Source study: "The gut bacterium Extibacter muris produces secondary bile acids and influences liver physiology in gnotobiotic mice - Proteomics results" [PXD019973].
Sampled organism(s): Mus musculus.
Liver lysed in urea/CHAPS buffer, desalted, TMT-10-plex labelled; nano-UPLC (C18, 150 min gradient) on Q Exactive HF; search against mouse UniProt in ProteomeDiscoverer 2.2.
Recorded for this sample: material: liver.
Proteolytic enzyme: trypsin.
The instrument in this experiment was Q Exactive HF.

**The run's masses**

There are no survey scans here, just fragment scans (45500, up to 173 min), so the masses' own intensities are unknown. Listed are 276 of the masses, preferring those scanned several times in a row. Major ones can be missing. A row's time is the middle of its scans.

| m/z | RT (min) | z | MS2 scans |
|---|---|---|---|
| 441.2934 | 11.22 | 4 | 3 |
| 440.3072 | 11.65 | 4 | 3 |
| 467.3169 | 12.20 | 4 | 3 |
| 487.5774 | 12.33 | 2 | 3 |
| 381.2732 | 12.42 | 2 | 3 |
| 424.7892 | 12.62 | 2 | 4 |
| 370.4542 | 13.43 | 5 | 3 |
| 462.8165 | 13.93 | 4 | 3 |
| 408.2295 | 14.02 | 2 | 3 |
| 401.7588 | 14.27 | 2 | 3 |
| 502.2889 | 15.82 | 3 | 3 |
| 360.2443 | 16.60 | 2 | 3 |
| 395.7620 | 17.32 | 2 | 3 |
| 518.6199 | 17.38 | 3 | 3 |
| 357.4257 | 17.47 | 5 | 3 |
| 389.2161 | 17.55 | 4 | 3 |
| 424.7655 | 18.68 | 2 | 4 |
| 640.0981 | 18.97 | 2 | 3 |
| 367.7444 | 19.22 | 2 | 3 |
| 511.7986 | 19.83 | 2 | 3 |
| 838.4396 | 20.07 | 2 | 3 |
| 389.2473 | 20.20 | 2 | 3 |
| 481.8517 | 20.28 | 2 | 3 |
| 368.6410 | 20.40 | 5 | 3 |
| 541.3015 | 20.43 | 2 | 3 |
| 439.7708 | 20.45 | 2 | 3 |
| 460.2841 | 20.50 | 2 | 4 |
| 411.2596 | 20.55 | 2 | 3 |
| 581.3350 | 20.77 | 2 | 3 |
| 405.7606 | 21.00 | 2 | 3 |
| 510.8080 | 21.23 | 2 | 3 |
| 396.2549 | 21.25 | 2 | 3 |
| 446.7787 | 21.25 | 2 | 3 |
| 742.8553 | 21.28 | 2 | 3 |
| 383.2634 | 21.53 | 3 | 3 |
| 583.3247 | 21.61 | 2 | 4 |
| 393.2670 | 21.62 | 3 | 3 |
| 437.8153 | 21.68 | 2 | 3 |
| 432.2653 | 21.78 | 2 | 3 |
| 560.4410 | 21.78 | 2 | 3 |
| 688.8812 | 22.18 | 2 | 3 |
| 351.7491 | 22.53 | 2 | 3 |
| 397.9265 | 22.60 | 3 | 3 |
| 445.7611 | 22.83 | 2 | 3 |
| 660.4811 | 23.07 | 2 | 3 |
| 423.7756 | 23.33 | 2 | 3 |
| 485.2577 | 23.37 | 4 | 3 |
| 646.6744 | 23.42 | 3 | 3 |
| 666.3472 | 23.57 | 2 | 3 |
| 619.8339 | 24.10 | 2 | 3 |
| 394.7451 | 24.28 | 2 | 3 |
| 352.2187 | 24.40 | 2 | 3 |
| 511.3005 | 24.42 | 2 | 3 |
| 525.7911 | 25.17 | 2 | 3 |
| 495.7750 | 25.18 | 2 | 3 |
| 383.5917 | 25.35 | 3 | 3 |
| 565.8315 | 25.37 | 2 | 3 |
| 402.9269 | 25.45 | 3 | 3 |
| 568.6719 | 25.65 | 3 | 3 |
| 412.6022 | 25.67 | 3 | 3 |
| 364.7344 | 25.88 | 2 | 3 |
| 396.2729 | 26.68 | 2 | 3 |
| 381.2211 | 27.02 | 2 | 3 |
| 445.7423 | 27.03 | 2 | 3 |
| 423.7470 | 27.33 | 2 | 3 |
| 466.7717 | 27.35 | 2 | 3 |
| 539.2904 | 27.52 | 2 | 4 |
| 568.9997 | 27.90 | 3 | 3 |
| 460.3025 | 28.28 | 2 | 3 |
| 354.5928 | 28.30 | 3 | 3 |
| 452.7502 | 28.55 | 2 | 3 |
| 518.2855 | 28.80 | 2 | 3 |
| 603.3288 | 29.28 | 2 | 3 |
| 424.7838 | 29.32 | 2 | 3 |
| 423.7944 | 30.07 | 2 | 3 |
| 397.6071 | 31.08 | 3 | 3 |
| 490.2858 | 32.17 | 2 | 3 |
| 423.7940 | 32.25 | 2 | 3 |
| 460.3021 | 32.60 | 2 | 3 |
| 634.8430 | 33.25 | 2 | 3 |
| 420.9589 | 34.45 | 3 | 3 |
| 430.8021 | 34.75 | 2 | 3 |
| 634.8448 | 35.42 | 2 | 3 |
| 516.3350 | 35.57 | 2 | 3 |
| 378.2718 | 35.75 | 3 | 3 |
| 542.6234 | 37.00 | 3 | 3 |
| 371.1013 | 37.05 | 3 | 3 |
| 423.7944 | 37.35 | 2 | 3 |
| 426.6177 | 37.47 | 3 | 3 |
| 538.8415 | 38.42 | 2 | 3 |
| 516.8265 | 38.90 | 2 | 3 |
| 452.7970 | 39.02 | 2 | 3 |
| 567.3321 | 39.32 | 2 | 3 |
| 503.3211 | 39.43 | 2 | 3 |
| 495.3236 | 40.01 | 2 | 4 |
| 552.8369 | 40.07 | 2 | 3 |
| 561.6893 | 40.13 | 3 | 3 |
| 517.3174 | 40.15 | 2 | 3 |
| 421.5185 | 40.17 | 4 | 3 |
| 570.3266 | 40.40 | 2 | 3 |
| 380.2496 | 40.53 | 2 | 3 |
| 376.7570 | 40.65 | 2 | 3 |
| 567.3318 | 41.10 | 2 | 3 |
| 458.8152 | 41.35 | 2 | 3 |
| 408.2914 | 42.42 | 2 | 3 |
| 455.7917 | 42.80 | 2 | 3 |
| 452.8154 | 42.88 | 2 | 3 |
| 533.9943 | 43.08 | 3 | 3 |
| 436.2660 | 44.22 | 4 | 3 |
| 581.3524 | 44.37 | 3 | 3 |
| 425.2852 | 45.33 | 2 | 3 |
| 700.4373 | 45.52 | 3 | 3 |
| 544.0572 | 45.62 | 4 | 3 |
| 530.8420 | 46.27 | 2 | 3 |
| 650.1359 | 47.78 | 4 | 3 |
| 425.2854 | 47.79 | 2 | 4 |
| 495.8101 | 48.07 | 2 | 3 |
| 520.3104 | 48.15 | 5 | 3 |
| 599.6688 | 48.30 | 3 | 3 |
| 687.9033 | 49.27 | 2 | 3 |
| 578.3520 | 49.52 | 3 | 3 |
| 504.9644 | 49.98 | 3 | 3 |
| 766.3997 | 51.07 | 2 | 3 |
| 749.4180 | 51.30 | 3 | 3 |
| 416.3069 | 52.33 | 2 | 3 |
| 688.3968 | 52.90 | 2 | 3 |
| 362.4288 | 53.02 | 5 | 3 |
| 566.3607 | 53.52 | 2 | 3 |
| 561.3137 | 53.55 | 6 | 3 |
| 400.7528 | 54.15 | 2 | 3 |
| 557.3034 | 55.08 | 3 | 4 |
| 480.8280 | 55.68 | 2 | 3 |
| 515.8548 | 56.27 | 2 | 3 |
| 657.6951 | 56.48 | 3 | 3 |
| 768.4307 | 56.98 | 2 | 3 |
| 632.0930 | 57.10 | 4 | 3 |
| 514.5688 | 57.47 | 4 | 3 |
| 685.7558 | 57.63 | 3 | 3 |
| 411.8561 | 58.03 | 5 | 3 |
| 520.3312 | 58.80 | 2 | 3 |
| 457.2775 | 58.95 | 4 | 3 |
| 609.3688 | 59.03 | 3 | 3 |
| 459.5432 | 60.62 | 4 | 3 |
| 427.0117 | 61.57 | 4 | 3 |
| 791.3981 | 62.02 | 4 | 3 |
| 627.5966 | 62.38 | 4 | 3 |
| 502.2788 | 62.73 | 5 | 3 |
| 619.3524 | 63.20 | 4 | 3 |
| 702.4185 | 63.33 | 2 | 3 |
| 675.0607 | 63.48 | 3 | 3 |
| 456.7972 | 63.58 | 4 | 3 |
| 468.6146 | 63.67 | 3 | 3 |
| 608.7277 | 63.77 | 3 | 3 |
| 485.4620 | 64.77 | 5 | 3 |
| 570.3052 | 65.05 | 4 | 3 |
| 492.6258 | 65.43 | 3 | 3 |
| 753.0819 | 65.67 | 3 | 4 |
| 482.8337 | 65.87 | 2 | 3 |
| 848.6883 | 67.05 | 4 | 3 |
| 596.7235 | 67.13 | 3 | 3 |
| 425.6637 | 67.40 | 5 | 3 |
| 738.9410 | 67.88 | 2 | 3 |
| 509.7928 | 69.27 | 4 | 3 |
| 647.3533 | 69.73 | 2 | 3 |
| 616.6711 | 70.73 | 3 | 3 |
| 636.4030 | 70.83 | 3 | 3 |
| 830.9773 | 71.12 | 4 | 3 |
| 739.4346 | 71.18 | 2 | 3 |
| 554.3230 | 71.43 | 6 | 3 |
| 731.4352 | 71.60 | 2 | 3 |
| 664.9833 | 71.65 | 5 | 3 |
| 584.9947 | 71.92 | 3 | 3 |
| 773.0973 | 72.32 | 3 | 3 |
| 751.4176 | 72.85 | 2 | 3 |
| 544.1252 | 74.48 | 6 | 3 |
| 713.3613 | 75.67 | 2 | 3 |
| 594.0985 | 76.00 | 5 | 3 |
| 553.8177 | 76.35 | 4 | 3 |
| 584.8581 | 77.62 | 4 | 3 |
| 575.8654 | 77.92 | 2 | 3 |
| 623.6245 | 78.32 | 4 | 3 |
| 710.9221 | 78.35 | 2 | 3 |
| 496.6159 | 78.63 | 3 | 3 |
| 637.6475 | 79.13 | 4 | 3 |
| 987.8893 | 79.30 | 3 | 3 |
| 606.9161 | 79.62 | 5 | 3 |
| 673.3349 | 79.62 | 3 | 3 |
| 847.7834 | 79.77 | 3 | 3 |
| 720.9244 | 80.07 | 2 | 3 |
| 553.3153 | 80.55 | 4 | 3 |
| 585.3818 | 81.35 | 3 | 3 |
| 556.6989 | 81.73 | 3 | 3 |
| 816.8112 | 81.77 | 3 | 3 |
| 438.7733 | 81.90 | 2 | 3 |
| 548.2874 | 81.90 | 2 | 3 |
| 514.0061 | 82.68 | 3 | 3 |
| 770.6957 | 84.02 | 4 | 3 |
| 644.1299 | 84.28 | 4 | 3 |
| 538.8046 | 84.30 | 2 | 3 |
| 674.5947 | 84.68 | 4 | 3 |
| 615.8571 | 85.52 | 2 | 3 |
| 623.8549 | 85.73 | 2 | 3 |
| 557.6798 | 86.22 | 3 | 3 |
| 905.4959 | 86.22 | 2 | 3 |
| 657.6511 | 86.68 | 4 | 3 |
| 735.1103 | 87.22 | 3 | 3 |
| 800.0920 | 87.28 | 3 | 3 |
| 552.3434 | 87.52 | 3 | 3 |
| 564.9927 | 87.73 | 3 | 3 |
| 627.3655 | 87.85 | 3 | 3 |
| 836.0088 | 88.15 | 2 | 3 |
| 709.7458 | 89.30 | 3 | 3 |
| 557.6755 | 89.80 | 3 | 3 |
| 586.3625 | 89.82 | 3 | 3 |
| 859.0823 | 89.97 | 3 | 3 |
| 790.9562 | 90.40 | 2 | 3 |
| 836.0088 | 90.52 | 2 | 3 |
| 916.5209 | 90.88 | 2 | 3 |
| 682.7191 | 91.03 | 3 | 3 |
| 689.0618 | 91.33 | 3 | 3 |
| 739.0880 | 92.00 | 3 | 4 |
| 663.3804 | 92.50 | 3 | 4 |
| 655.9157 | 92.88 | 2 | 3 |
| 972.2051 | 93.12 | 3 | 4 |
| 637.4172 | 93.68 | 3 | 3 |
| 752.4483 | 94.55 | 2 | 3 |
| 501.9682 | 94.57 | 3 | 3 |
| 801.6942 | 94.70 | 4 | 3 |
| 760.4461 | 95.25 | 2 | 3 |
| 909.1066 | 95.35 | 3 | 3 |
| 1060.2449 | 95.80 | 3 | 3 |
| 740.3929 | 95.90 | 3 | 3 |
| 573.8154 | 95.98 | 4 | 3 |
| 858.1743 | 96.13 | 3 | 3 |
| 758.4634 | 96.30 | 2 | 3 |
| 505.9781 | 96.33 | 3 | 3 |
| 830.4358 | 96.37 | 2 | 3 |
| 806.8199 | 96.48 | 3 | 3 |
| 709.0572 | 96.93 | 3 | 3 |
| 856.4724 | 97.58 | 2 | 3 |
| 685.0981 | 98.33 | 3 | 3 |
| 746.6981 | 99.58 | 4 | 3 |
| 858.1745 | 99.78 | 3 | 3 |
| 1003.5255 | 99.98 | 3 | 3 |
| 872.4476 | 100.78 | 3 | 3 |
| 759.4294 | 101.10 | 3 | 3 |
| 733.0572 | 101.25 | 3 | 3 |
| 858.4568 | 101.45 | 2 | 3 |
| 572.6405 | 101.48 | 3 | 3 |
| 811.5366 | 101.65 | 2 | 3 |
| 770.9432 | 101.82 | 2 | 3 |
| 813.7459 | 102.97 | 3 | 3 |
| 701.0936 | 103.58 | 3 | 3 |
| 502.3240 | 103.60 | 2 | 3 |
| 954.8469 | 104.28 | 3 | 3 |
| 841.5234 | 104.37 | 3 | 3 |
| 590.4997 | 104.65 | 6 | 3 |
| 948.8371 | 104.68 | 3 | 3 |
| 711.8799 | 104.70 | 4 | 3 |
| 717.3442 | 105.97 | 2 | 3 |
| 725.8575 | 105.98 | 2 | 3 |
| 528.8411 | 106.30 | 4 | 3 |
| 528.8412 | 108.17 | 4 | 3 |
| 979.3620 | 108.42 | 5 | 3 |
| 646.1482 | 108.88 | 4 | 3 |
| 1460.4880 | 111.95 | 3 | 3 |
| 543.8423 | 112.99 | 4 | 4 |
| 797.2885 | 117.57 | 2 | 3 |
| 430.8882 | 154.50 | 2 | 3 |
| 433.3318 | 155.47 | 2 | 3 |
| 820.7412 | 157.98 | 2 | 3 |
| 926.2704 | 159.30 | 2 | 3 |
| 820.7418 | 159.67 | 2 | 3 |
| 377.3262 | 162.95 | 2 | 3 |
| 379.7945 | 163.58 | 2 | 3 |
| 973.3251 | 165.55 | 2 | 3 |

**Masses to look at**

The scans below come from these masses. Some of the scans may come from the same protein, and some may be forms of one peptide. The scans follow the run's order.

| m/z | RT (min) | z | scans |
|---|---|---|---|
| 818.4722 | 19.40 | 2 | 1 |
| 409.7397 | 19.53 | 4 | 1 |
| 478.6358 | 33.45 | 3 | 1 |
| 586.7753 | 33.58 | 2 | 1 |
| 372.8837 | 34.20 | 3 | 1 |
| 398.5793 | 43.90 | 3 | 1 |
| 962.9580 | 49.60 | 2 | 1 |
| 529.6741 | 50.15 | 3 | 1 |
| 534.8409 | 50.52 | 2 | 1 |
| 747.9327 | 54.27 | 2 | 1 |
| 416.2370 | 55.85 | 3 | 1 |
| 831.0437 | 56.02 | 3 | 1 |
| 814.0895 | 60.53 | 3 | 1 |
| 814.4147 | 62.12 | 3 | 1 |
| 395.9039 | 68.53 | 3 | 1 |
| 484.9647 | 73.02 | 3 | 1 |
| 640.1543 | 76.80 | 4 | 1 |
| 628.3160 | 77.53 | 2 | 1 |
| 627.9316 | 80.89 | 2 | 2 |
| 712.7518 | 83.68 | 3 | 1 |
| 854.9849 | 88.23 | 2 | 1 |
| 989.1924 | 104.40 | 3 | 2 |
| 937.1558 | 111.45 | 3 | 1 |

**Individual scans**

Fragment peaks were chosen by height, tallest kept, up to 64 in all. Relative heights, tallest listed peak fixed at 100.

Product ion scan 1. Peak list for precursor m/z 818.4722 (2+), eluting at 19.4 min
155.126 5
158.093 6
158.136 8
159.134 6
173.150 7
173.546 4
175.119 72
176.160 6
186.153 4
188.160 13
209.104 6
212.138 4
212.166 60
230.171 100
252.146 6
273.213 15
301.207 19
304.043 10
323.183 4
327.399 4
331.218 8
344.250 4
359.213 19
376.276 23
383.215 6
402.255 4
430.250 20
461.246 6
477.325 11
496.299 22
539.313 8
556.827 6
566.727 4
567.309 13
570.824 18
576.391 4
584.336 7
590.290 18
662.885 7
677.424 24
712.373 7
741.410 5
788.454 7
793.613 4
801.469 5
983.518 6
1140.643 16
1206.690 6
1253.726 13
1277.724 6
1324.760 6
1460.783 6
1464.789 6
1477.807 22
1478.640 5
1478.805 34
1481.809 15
Suggested sequence: [TMT6plex]-EAHK[TMT6plex]SEIAHR, firm
Peak assignments:
  175.119 y1
  383.215 y3
  496.299 y4
  712.373 y6
  1206.690 y8
  1277.724 y9
  359.213 b1
  430.250 b2
  567.309 b3
  1140.643 b6
  570.824 b6++
  1253.726 b7
  1324.760 b8
  662.885 b8++
  158.093 y1-NH3
  331.218 a1
  402.255 a2
  539.313 a3
  230.171 tag ion

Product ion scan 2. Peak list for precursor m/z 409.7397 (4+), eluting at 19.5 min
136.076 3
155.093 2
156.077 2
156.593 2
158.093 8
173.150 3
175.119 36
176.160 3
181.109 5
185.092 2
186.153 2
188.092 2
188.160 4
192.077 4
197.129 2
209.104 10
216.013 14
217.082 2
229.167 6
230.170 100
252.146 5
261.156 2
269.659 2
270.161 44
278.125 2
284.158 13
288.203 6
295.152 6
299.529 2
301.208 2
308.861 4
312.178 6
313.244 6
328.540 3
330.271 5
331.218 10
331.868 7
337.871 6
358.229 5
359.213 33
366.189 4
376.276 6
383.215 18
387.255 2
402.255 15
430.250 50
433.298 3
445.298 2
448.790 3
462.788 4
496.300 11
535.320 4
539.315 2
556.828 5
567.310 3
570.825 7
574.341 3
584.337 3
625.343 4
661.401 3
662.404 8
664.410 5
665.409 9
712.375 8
The same neutral mass as scan 1, at another charge and at about the same time. Shared peaks include scan 1's b1, b2, b3, b6++, y1, y3, y4 and y6.
Suggested sequence: [TMT6plex]-EAHK[TMT6plex]SEIAHR, firm
Peak assignments:
  175.119 y1
  312.178 y2
  156.593 y2++
  383.215 y3
  496.300 y4
  625.343 y5
  712.375 y6
  535.320 y7++
  359.213 b1
  430.250 b2
  567.310 b3
  284.158 b3++
  462.788 b4++
  308.861 b4+++
  337.871 b5+++
  570.825 b6++
  158.093 y1-NH3
  295.152 y2-NH3
  366.189 y3-NH3
  331.218 a1
  402.255 a2
  539.315 a3
  181.109 int. AH-CO
  209.104 int. AH
  217.082 int. SE
  445.298 int. K[TMT6plex]S
  574.341 int. K[TMT6plex]SE
  230.170 tag ion

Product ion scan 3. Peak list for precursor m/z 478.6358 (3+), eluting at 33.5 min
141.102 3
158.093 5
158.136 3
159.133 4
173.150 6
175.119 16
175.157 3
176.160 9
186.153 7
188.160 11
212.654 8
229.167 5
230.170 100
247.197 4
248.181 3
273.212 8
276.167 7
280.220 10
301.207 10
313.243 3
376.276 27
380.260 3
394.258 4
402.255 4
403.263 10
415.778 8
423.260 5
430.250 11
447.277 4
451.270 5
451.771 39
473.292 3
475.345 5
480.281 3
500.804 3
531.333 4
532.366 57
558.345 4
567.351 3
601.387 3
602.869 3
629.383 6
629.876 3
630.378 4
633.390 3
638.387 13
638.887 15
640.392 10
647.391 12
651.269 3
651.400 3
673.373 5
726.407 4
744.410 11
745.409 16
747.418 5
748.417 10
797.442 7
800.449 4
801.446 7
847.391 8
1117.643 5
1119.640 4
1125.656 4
Suggested sequence: [TMT6plex]-AEK[TMT6plex]N[Deamidated]GVK[TMT6plex], firm
Peak assignments:
  376.276 y1
  475.345 y2
  532.366 y3
  647.391 y4
  567.351 y6++
  301.207 b1
  430.250 b2
  394.258 b3++
  451.771 b4++
  480.281 b5++
  629.383 y4-H2O
  558.345 y6-H2O++
  273.212 a1
  402.255 a2
  230.170 tag ion

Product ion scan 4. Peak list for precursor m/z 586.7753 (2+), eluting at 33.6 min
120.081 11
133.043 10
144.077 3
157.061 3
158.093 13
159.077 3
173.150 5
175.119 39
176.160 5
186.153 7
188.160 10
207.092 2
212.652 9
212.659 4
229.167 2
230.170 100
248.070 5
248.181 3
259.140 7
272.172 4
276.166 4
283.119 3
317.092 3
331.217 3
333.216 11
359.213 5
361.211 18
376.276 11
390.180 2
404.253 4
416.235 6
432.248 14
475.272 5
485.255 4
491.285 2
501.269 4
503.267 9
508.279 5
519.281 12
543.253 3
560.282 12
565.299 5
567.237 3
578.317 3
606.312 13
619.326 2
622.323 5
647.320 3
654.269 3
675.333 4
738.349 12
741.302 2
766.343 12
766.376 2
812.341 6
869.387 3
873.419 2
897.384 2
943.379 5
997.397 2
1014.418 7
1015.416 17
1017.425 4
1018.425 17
Suggested sequence: [TMT6plex]-MASSC[Carbamidomethyl]MTR, firm
Peak assignments:
  175.119 y1
  276.166 y2
  567.237 y4
  654.269 y5
  741.302 y6
  812.341 y7
  361.211 b1
  432.248 b2
  519.281 b3
  606.312 b4
  766.343 b5
  897.384 b6
  158.093 y1-NH3
  259.140 y2-NH3
  390.180 y3-NH3
  501.269 b3-H2O
  333.216 a1
  404.253 a2
  491.285 a3
  578.317 a4
  738.349 a5
  869.387 a6
  133.043 imm(C(cam))
  230.170 tag ion

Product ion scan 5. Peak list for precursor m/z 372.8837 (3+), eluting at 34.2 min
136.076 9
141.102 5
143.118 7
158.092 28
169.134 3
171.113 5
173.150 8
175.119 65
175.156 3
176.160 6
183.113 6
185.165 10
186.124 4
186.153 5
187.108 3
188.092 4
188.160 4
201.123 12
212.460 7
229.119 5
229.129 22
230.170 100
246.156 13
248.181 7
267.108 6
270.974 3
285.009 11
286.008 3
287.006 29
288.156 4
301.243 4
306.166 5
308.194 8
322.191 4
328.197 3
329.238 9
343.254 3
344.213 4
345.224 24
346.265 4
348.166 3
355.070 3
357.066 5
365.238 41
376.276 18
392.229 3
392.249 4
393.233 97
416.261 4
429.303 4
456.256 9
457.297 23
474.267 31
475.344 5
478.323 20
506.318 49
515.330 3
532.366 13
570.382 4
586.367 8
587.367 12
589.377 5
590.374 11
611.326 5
Suggested sequence: [TMT6plex]-YLHEVAR, firm
Peak assignments:
  175.119 y1
  246.156 y2
  345.224 y3
  474.267 y4
  611.326 y5
  306.166 y5++
  393.233 b1
  506.318 b2
  322.191 b3++
  158.092 y1-NH3
  229.129 y2-NH3
  328.197 y3-NH3
  456.256 y4-H2O
  365.238 a1
  478.323 a2
  143.118 int. VA-CO
  171.113 int. VA
  201.123 int. EV-CO
  229.119 int. EV
  267.108 int. HE
  136.076 imm(Y)
  230.170 tag ion

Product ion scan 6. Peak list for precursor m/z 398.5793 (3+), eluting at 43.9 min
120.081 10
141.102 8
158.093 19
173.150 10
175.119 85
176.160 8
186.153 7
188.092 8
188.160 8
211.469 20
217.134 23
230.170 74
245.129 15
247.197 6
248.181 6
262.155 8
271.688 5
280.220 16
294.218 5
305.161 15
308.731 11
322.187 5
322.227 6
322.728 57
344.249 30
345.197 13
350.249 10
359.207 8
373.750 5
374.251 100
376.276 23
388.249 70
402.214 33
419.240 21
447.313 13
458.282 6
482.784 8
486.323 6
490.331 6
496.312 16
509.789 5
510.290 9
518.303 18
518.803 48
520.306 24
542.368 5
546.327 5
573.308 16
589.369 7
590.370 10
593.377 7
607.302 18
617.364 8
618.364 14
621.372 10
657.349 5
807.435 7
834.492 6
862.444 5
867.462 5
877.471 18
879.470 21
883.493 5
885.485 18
Suggested sequence: not identified

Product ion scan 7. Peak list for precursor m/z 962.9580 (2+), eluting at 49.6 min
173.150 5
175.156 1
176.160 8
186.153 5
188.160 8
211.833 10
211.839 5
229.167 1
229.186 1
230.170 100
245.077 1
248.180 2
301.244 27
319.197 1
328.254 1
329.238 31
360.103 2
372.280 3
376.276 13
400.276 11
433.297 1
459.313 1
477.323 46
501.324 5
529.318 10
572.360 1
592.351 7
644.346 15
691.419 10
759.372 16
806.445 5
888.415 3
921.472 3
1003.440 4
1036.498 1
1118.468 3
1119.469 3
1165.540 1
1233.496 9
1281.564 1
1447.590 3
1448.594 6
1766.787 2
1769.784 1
Suggested sequence: unassigned

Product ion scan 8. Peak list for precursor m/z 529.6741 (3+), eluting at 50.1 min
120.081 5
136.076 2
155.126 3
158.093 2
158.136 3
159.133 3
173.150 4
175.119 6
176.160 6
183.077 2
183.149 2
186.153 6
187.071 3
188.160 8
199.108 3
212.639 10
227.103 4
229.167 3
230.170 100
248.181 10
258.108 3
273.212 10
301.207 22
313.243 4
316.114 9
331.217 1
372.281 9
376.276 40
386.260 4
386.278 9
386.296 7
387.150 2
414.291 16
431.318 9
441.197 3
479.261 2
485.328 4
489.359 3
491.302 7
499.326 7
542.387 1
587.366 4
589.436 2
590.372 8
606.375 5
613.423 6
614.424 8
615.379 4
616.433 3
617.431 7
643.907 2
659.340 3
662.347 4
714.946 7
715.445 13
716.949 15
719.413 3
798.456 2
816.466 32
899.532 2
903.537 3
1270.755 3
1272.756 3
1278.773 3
Suggested sequence: [TMT6plex]-ALK[TMT6plex]PEVDK[TMT6plex], firm
Peak assignments:
  376.276 y1
  491.302 y2
  590.372 y3
  719.413 y4
  816.466 y5
  587.366 y6++
  643.907 y7++
  301.207 b1
  414.291 b2
  386.278 b3++
  499.326 b5++
  606.375 b7++
  798.456 y5-H2O
  273.212 a1
  386.296 a2
  441.197 int. PEVD
  230.170 tag ion

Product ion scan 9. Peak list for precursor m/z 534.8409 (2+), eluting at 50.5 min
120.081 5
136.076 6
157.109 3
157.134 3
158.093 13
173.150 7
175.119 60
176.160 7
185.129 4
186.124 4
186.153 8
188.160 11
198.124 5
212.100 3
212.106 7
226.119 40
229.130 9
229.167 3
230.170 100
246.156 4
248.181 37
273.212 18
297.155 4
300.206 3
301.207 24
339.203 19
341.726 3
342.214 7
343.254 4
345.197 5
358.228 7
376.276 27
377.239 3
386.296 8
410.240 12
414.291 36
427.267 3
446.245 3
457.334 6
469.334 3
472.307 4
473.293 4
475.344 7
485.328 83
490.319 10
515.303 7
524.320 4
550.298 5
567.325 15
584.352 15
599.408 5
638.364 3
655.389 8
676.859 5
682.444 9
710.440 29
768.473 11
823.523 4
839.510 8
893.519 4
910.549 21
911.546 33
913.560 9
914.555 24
Suggested sequence: [TMT6plex]-ALAPQLAR, firm
Peak assignments:
  175.119 y1
  246.156 y2
  584.352 y5
  655.389 y6
  768.473 y7
  301.207 b1
  414.291 b2
  485.328 b3
  710.440 b5
  823.523 b6
  157.109 y1-H2O
  158.093 y1-NH3
  229.130 y2-NH3
  342.214 y3-NH3
  567.325 y5-NH3
  638.364 y6-NH3
  273.212 a1
  386.296 a2
  457.334 a3
  682.444 a5
  157.134 int. LA-CO
  185.129 int. LA
  198.124 int. PQ-CO
  226.119 int. PQ
  297.155 int. APQ
  339.203 int. PQL
  410.240 int. LAPQ
  230.170 tag ion

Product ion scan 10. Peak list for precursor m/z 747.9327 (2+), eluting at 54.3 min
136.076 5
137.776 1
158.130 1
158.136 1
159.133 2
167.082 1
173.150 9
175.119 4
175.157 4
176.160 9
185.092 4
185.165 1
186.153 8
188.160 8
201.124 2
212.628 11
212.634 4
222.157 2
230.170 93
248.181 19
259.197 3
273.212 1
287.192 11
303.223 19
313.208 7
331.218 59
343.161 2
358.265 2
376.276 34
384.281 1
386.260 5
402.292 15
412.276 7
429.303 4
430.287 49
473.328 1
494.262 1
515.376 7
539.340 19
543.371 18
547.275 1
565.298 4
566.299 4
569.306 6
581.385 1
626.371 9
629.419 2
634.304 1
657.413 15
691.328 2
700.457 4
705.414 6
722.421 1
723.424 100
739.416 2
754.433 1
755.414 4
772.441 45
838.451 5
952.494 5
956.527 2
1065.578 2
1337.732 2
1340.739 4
Suggested sequence: [TMT6plex]-TVINDPSYK[TMT6plex], firm
Peak assignments:
  376.276 y1
  539.340 y2
  626.371 y3
  723.424 y4
  838.451 y5
  952.494 y6
  1065.578 y7
  331.218 b1
  430.287 b2
  543.371 b3
  657.413 b4
  772.441 b5
  956.527 b7
  358.265 y1-H2O
  705.414 y4-H2O
  412.276 b2-H2O
  754.433 b5-H2O
  755.414 b5-NH3
  303.223 a1
  402.292 a2
  515.376 a3
  629.419 a4
  739.416 prec-NH3++
  167.082 int. PS-H2O
  185.092 int. PS
  343.161 int. IND
  136.076 imm(Y)
  230.170 tag ion

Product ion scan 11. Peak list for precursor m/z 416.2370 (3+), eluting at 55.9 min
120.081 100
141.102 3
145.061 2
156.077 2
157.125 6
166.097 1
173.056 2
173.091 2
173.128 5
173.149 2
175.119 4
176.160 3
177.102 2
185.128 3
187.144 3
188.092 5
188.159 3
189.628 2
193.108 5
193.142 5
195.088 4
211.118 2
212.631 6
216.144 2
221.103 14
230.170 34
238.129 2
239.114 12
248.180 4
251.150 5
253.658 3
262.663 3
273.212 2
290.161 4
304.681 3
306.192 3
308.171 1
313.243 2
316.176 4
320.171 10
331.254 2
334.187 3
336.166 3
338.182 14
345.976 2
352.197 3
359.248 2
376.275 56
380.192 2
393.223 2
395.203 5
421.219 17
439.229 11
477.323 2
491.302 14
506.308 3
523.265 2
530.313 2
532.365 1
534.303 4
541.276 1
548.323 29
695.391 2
Suggested sequence: SLHTLFGDK[TMT6plex], firm
Peak assignments:
  376.275 y1
  491.302 y2
  548.323 y3
  695.391 y4
  338.182 b3
  439.229 b4
  359.248 y1-NH3
  530.313 y3-H2O
  320.171 b3-H2O
  421.219 b4-H2O
  534.303 b5-H2O
  173.128 a2
  145.061 int. GD-CO
  173.056 int. GD
  211.118 int. HT-CO
  221.103 int. HT-H2O
  239.114 int. HT
  251.150 int. LH
  334.187 int. LHT-H2O
  352.197 int. LHT
  120.081 imm(F)
  230.170 tag ion

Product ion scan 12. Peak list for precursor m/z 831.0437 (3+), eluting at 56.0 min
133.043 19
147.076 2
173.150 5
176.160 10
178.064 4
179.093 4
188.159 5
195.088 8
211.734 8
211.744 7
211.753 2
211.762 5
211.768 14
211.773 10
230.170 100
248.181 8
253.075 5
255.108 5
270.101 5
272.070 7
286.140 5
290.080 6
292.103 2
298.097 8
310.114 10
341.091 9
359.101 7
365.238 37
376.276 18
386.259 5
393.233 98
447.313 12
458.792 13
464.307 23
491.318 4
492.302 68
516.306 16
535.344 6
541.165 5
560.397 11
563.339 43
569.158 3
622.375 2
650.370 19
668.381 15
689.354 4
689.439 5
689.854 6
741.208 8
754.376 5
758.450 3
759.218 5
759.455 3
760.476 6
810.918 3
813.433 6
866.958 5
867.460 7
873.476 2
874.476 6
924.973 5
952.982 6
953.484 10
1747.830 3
Suggested sequence: EC[Carbamidomethyl]C[Carbamidomethyl]HGDLLEC[Carbamidomethyl]ADDRAELAK[TMT6plex], firm
Peak assignments:
  376.276 y1
  447.313 y2
  560.397 y3
  689.439 y4
  760.476 y5
  458.792 y6++
  516.306 y7++
  689.354 y10++
  866.958 y13++
  952.982 y15++
  290.080 b2
  759.218 b6
  272.070 b2-H2O
  569.158 b4-H2O
  741.208 b6-H2O
  133.043 imm(C(cam))
  230.170 tag ion
  689.854 y10++ M+1
  867.460 y13++ M+1
  953.484 y15++ M+1

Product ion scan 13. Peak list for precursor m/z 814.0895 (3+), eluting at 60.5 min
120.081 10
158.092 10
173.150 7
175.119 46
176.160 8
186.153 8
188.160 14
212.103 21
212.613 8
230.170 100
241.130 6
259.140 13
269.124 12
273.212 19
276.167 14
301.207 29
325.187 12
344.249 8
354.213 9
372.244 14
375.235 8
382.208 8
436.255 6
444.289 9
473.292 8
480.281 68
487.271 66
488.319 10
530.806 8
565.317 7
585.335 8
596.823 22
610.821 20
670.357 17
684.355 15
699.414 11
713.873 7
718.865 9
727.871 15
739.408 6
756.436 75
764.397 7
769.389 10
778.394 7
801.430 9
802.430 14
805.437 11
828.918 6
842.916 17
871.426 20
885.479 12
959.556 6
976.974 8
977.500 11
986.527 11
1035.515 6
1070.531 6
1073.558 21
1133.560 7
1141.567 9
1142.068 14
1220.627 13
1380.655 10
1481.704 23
Suggested sequence: [TMT6plex]-AADK[TMT6plex]DTC[Carbamidomethyl]FSTEGPNLVTR, firm
Peak assignments:
  175.119 y1
  276.167 y2
  375.235 y3
  488.319 y4
  699.414 y6
  756.436 y7
  885.479 y8
  986.527 y9
  1073.558 y10
  1380.655 y12
  1481.704 y13
  977.500 y15++
  1070.531 y17++
  301.207 b1
  372.244 b2
  487.271 b3
  959.556 b5
  480.281 b5++
  530.806 b6++
  1220.627 b7
  610.821 b7++
  684.355 b8++
  727.871 b9++
  778.394 b10++
  842.916 b11++
  871.426 b12++
  976.974 b14++
  158.092 y1-NH3
  259.140 y2-NH3
  585.335 y5-NH3
  739.408 y7-NH3
  718.865 b9-H2O++
  769.389 b10-H2O++
  273.212 a1
  344.249 a2
  212.103 int. PN
  269.124 int. GPN
  325.187 int. PNL
  382.208 int. GPNL
  473.292 int. DK[TMT6plex]
  120.081 imm(F)
  230.170 tag ion

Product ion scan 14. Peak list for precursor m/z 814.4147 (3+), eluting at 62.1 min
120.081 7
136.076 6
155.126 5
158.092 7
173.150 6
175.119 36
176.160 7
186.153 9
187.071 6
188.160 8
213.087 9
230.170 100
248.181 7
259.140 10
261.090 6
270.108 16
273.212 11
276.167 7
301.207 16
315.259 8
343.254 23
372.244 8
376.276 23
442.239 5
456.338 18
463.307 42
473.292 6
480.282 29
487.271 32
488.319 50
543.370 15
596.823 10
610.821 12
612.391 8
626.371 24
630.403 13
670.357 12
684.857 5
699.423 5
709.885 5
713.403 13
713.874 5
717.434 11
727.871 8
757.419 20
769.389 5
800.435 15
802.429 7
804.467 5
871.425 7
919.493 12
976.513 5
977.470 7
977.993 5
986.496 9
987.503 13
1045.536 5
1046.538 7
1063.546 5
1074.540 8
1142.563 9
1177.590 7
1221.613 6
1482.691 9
Relative to scan 13, this peptide measures about 0.98 Da heavier. The peaks in common include that scan's b3, b5++, b7++, b9++, b12++, y1, y2 and y4. Shifted by that mass, divided by the ion's charge: that scan's b14++ to 977.470, y7 to 757.419, y9 to 987.503, y10 to 1074.540, y13 to 1482.691.
Suggested sequence: [TMT6plex]-AADK[TMT6plex]DTC[Carbamidomethyl]FSTEGPN[Deamidated]LVTR, firm
Peak assignments:
  175.119 y1
  276.167 y2
  488.319 y4
  757.419 y7
  987.503 y9
  1074.540 y10
  1221.613 y11
  1482.691 y13
  977.993 y15++
  301.207 b1
  372.244 b2
  487.271 b3
  480.282 b5++
  610.821 b7++
  727.871 b9++
  871.425 b12++
  977.470 b14++
  158.092 y1-NH3
  259.140 y2-NH3
  769.389 b10-H2O++
  273.212 a1
  270.108 int. GPN[Deamidated]
  120.081 imm(F)
  230.170 tag ion

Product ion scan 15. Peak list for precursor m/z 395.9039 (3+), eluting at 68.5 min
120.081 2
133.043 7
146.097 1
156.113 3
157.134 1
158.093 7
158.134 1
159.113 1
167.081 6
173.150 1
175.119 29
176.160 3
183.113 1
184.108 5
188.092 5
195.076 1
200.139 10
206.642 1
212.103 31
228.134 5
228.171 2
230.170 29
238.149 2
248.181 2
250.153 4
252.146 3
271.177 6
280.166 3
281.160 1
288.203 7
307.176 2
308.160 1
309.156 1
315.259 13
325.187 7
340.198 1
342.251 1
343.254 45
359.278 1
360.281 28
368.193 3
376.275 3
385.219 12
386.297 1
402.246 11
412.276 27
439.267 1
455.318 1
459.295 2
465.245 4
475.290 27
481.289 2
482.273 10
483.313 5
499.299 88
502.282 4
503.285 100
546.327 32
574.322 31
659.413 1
Suggested sequence: [TMT6plex]-LC[Carbamidomethyl]AIPNLR, firm
Peak assignments:
  175.119 y1
  288.203 y2
  402.246 y3
  499.299 y4
  250.153 y4++
  343.254 b1
  503.285 b2
  574.322 b3
  158.093 y1-NH3
  271.177 y2-NH3
  385.219 y3-NH3
  481.289 y4-H2O
  482.273 y4-NH3
  315.259 a1
  475.290 a2
  546.327 a3
  184.108 int. PN-CO
  200.139 int. NL-CO
  212.103 int. PN
  228.134 int. NL
  325.187 int. IPN
  133.043 imm(C(cam))
  230.170 tag ion

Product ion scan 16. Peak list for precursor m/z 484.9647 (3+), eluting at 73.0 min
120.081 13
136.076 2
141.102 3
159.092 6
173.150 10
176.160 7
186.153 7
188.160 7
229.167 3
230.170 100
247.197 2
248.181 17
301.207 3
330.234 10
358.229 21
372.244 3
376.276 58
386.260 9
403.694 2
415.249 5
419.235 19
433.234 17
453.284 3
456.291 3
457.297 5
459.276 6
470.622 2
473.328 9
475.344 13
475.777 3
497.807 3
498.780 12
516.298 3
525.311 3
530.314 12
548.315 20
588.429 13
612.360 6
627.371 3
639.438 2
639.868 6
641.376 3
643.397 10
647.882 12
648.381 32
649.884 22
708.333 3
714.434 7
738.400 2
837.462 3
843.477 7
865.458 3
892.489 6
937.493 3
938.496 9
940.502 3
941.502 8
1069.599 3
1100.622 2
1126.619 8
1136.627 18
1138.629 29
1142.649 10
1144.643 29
Suggested sequence: [TMT6plex]-QTALAELVK[TMT6plex], carrying a sodium ion in place of a proton (+21.982 Da) at an undetermined site, good
Peak assignments:
  376.276 y1
  475.344 y2
  588.429 y3
  497.807 y7++
  358.229 b1
  459.276 b2
  530.314 b3
  643.397 b4
  714.434 b5
  865.458 b6
  453.284 y6-H2O++
  330.234 a1
  837.462 a6
  230.170 tag ion

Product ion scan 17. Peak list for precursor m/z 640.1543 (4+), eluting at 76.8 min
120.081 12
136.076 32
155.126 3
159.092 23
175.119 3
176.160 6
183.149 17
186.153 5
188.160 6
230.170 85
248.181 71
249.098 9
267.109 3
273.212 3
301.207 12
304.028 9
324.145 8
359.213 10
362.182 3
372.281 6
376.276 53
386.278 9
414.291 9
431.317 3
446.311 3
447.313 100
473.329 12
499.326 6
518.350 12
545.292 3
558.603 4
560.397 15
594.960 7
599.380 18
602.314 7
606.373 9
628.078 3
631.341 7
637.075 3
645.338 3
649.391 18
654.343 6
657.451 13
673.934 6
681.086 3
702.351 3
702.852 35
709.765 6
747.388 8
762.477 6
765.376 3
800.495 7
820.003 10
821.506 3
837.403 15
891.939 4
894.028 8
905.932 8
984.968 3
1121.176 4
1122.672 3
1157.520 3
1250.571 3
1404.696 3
Relative to scan 8, the neutral mass is about 970.59 Da heavier. The peaks in common include that scan's b1, b2, b3++, b5++, b7++ and y1.
Suggested sequence: [TMT6plex]-ALK[TMT6plex]PEVDK[TMT6plex]LNIMAAK[TMT6plex], firm
Peak assignments:
  376.276 y1
  447.313 y2
  518.350 y3
  649.391 y4
  762.477 y5
  673.934 y8++
  894.028 y12++
  301.207 b1
  414.291 b2
  386.278 b3++
  499.326 b5++
  606.373 b7++
  599.380 b10+++
  637.075 b11+++
  273.212 a1
  230.170 tag ion

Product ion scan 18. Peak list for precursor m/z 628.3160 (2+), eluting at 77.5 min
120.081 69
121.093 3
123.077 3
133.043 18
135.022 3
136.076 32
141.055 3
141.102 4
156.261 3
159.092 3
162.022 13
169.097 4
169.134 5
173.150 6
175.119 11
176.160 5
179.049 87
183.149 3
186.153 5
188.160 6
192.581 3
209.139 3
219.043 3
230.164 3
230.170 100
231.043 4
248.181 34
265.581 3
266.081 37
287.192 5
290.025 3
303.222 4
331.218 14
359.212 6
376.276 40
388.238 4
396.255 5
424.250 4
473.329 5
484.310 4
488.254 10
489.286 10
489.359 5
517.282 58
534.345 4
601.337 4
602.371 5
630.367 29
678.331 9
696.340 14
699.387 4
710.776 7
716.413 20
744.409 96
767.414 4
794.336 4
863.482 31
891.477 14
Suggested sequence: [TMT6plex]-TGELNFVSC[Carbamidomethyl], firm
Peak assignments:
  179.049 y1
  266.081 y2
  331.218 b1
  388.238 b2
  517.282 b3
  630.367 b4
  744.409 b5
  891.477 b6
  303.222 a1
  489.286 a3
  602.371 a4
  716.413 a5
  863.482 a6
  120.081 imm(F)
  133.043 imm(C(cam))
  230.170 tag ion

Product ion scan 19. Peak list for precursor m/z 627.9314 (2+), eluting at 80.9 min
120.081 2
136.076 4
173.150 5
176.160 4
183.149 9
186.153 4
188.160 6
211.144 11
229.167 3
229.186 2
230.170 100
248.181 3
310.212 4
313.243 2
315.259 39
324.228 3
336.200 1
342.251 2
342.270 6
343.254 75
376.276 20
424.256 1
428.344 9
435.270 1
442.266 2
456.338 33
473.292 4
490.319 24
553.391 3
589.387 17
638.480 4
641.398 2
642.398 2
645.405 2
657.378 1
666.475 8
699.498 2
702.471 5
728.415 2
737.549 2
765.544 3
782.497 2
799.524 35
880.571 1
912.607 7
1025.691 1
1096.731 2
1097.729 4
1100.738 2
Suggested sequence: [TMT6plex]-LLPLVNK[TMT6plex], firm
Peak assignments:
  376.276 y1
  490.319 y2
  589.387 y3
  702.471 y4
  799.524 y5
  912.607 y6
  343.254 b1
  456.338 b2
  553.391 b3
  666.475 b4
  765.544 b5
  473.292 y2-NH3
  782.497 y5-NH3
  315.259 a1
  428.344 a2
  638.480 a4
  737.549 a5
  183.149 int. LP-CO
  211.144 int. LP
  310.212 int. PLV
  324.228 int. LPL
  424.256 int. PLVN
  230.170 tag ion

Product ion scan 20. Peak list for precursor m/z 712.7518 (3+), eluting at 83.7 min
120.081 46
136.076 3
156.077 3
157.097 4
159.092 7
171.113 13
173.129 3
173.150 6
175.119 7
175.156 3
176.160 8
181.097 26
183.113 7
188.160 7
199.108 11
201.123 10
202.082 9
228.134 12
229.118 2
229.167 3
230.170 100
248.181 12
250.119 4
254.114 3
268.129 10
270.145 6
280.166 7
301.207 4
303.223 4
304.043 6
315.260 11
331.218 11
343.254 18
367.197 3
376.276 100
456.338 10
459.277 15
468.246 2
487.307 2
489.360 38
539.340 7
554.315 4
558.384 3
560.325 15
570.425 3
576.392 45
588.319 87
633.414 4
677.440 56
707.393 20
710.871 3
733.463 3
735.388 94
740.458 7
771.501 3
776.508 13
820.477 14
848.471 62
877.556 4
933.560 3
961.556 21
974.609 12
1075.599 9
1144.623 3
Suggested sequence: [TMT6plex]-TQEFILNSPTVTSIK[TMT6plex], firm
Peak assignments:
  376.276 y1
  489.360 y2
  576.392 y3
  677.440 y4
  776.508 y5
  877.556 y6
  974.609 y7
  331.218 b1
  459.277 b2
  588.319 b3
  735.388 b4
  848.471 b5
  961.556 b6
  1075.599 b7
  558.384 y3-H2O
  1144.623 b8-H2O
  303.223 a1
  560.325 a3
  707.393 a4
  820.477 a5
  933.560 a6
  171.113 int. PT-CO
  173.129 int. TV-CO
  181.097 int. PT-H2O
  183.113 int. TV-H2O
  199.108 int. PT
  201.123 int. TV
  202.082 int. NS
  228.134 int. LN
  120.081 imm(F)
  230.170 tag ion

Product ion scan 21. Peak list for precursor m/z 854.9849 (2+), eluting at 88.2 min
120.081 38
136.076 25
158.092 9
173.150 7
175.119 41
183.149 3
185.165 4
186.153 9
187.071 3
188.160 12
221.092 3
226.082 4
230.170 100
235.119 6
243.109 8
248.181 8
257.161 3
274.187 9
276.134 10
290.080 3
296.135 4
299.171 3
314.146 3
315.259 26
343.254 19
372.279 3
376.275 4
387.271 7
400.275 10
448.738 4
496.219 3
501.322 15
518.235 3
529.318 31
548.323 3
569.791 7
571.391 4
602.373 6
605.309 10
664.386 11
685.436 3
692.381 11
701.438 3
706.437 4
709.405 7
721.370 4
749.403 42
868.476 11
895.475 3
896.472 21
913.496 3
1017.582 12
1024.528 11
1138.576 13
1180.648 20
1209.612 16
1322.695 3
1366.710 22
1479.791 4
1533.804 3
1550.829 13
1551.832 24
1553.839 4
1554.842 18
Suggested sequence: [TMT6plex]-LGEYGFQNAILVR, fair or [TMT6plex]-LGEYGFQNALIVR, speculative
Peak assignments (best match):
  175.119 y1
  274.187 y2
  387.271 y3
  571.391 y5
  685.436 y6
  1017.582 y9
  1180.648 y10
  1366.710 y12
  343.254 b1
  400.275 b2
  529.318 b3
  692.381 b4
  749.403 b5
  896.472 b6
  1024.528 b7
  1138.576 b8
  1209.612 b9
  1322.695 b10
  158.092 y1-NH3
  257.161 y2-NH3
  315.259 a1
  372.279 a2
  501.322 a3
  664.386 a4
  868.476 a6
  187.071 int. GE
  221.092 int. YG
  243.109 int. QN
  276.134 int. FQ
  299.171 int. NAI
  314.146 int. QNA
  496.219 int. YGFQ
  120.081 imm(F)
  136.076 imm(Y)
  230.170 tag ion

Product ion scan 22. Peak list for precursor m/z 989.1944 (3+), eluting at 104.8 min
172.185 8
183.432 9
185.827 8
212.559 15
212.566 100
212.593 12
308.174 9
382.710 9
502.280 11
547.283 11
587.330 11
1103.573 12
Suggested sequence: [TMT6plex]-RNDFQLIGIQDGYLSLLQDSGEVR, tentative
Peak assignments:
  547.283 y5
  1103.573 y10
  308.174 b3++
  502.280 b6++
  587.330 b8++

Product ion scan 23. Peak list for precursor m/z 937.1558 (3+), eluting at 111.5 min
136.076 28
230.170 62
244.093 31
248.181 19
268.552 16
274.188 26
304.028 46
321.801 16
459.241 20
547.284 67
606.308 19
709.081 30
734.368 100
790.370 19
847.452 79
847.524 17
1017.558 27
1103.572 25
Suggested sequence: [TMT6plex]-NDFQLIGIQDGYLSLLQDSGEVR, good
Peak assignments:
  274.188 y2
  547.284 y5
  790.370 y7
  1103.572 y10
  459.241 b2
  606.308 b3
  734.368 b4
  847.452 b5
  1017.558 b7
  244.093 int. QD
  136.076 imm(Y)
  230.170 tag ion

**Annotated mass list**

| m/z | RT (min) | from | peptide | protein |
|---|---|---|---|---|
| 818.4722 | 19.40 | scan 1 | [TMT6plex]-EAHK[TMT6plex]SEIAHR | Alb |
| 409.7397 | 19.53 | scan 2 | [TMT6plex]-EAHK[TMT6plex]SEIAHR | Alb |
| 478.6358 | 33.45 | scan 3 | [TMT6plex]-AEK[TMT6plex]N[Deamidated]GVK[TMT6plex] | Pgk1 (or a close relative) |
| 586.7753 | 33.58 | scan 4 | [TMT6plex]-MASSC[Carbamidomethyl]MTR | Ndrg2 |
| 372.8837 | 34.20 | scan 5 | [TMT6plex]-YLHEVAR | Alb (or a close relative) |
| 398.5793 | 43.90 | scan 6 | unknown | - |
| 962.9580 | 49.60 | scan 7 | unknown | - |
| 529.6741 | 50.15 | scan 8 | [TMT6plex]-ALK[TMT6plex]PEVDK[TMT6plex] | Ctnna1 |
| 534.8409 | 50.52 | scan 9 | [TMT6plex]-ALAPQLAR | Spr |
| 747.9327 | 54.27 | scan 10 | [TMT6plex]-TVINDPSYK[TMT6plex] | Ugt2b1 |
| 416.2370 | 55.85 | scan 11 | SLHTLFGDK[TMT6plex] | Alb |
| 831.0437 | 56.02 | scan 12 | EC[Carbamidomethyl]C[Carbamidomethyl]HGDLLEC[Carbamidomethyl]ADDRAELAK[TMT6plex] | Alb |
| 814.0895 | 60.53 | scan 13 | [TMT6plex]-AADK[TMT6plex]DTC[Carbamidomethyl]FSTEGPNLVTR | Alb |
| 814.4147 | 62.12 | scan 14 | [TMT6plex]-AADK[TMT6plex]DTC[Carbamidomethyl]FSTEGPN[Deamidated]LVTR | Alb |
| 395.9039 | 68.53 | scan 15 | [TMT6plex]-LC[Carbamidomethyl]AIPNLR | Alb |
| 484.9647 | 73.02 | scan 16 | [TMT6plex]-QTALAELVK[TMT6plex] with a sodium ion in place of a proton (+21.982 Da) (unlocalised) | Alb |
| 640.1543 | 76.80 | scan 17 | [TMT6plex]-ALK[TMT6plex]PEVDK[TMT6plex]LNIMAAK[TMT6plex] | Ctnna1 |
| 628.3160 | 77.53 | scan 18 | [TMT6plex]-TGELNFVSC[Carbamidomethyl] | Ester hydrolase C11orf54 homolog (Q91V76) |
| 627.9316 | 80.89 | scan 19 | [TMT6plex]-LLPLVNK[TMT6plex] | Ester hydrolase C11orf54 homolog (Q91V76) (or a close relative) |
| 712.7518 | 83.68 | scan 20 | [TMT6plex]-TQEFILNSPTVTSIK[TMT6plex] | Acox1 |
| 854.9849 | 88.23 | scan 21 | [TMT6plex]-LGEYGFQNAILVR (I or L uncertain) | Alb |
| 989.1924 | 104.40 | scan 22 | [TMT6plex]-RNDFQLIGIQDGYLSLLQDSGEVR (uncertain) | Eif5a, if the peptide is right |
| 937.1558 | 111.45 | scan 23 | [TMT6plex]-NDFQLIGIQDGYLSLLQDSGEVR | Eif5a |

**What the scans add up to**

- Scans 1, 2, 5, 11, 12, 13, 14, 15, 16 and 21: 8 peptides of Albumin (Alb, P07724). These scans cover residues 25-34, 89-105, 162-168, 268-286, 422-434, 550-558 and 585-602 of its 608 residues. 1 of the peptides could also come from a close relative.
- Scans 8 and 17: 2 peptides of Catenin alpha-1 (Ctnna1, P26231). These scans cover residues 179-193 of its 906 residues.
- Scans 18 and 19: 2 peptides of Ester hydrolase C11orf54 homolog (Q91V76). These scans cover residues 68-74 and 179-187 of its 315 residues. 1 of the peptides could also come from a close relative.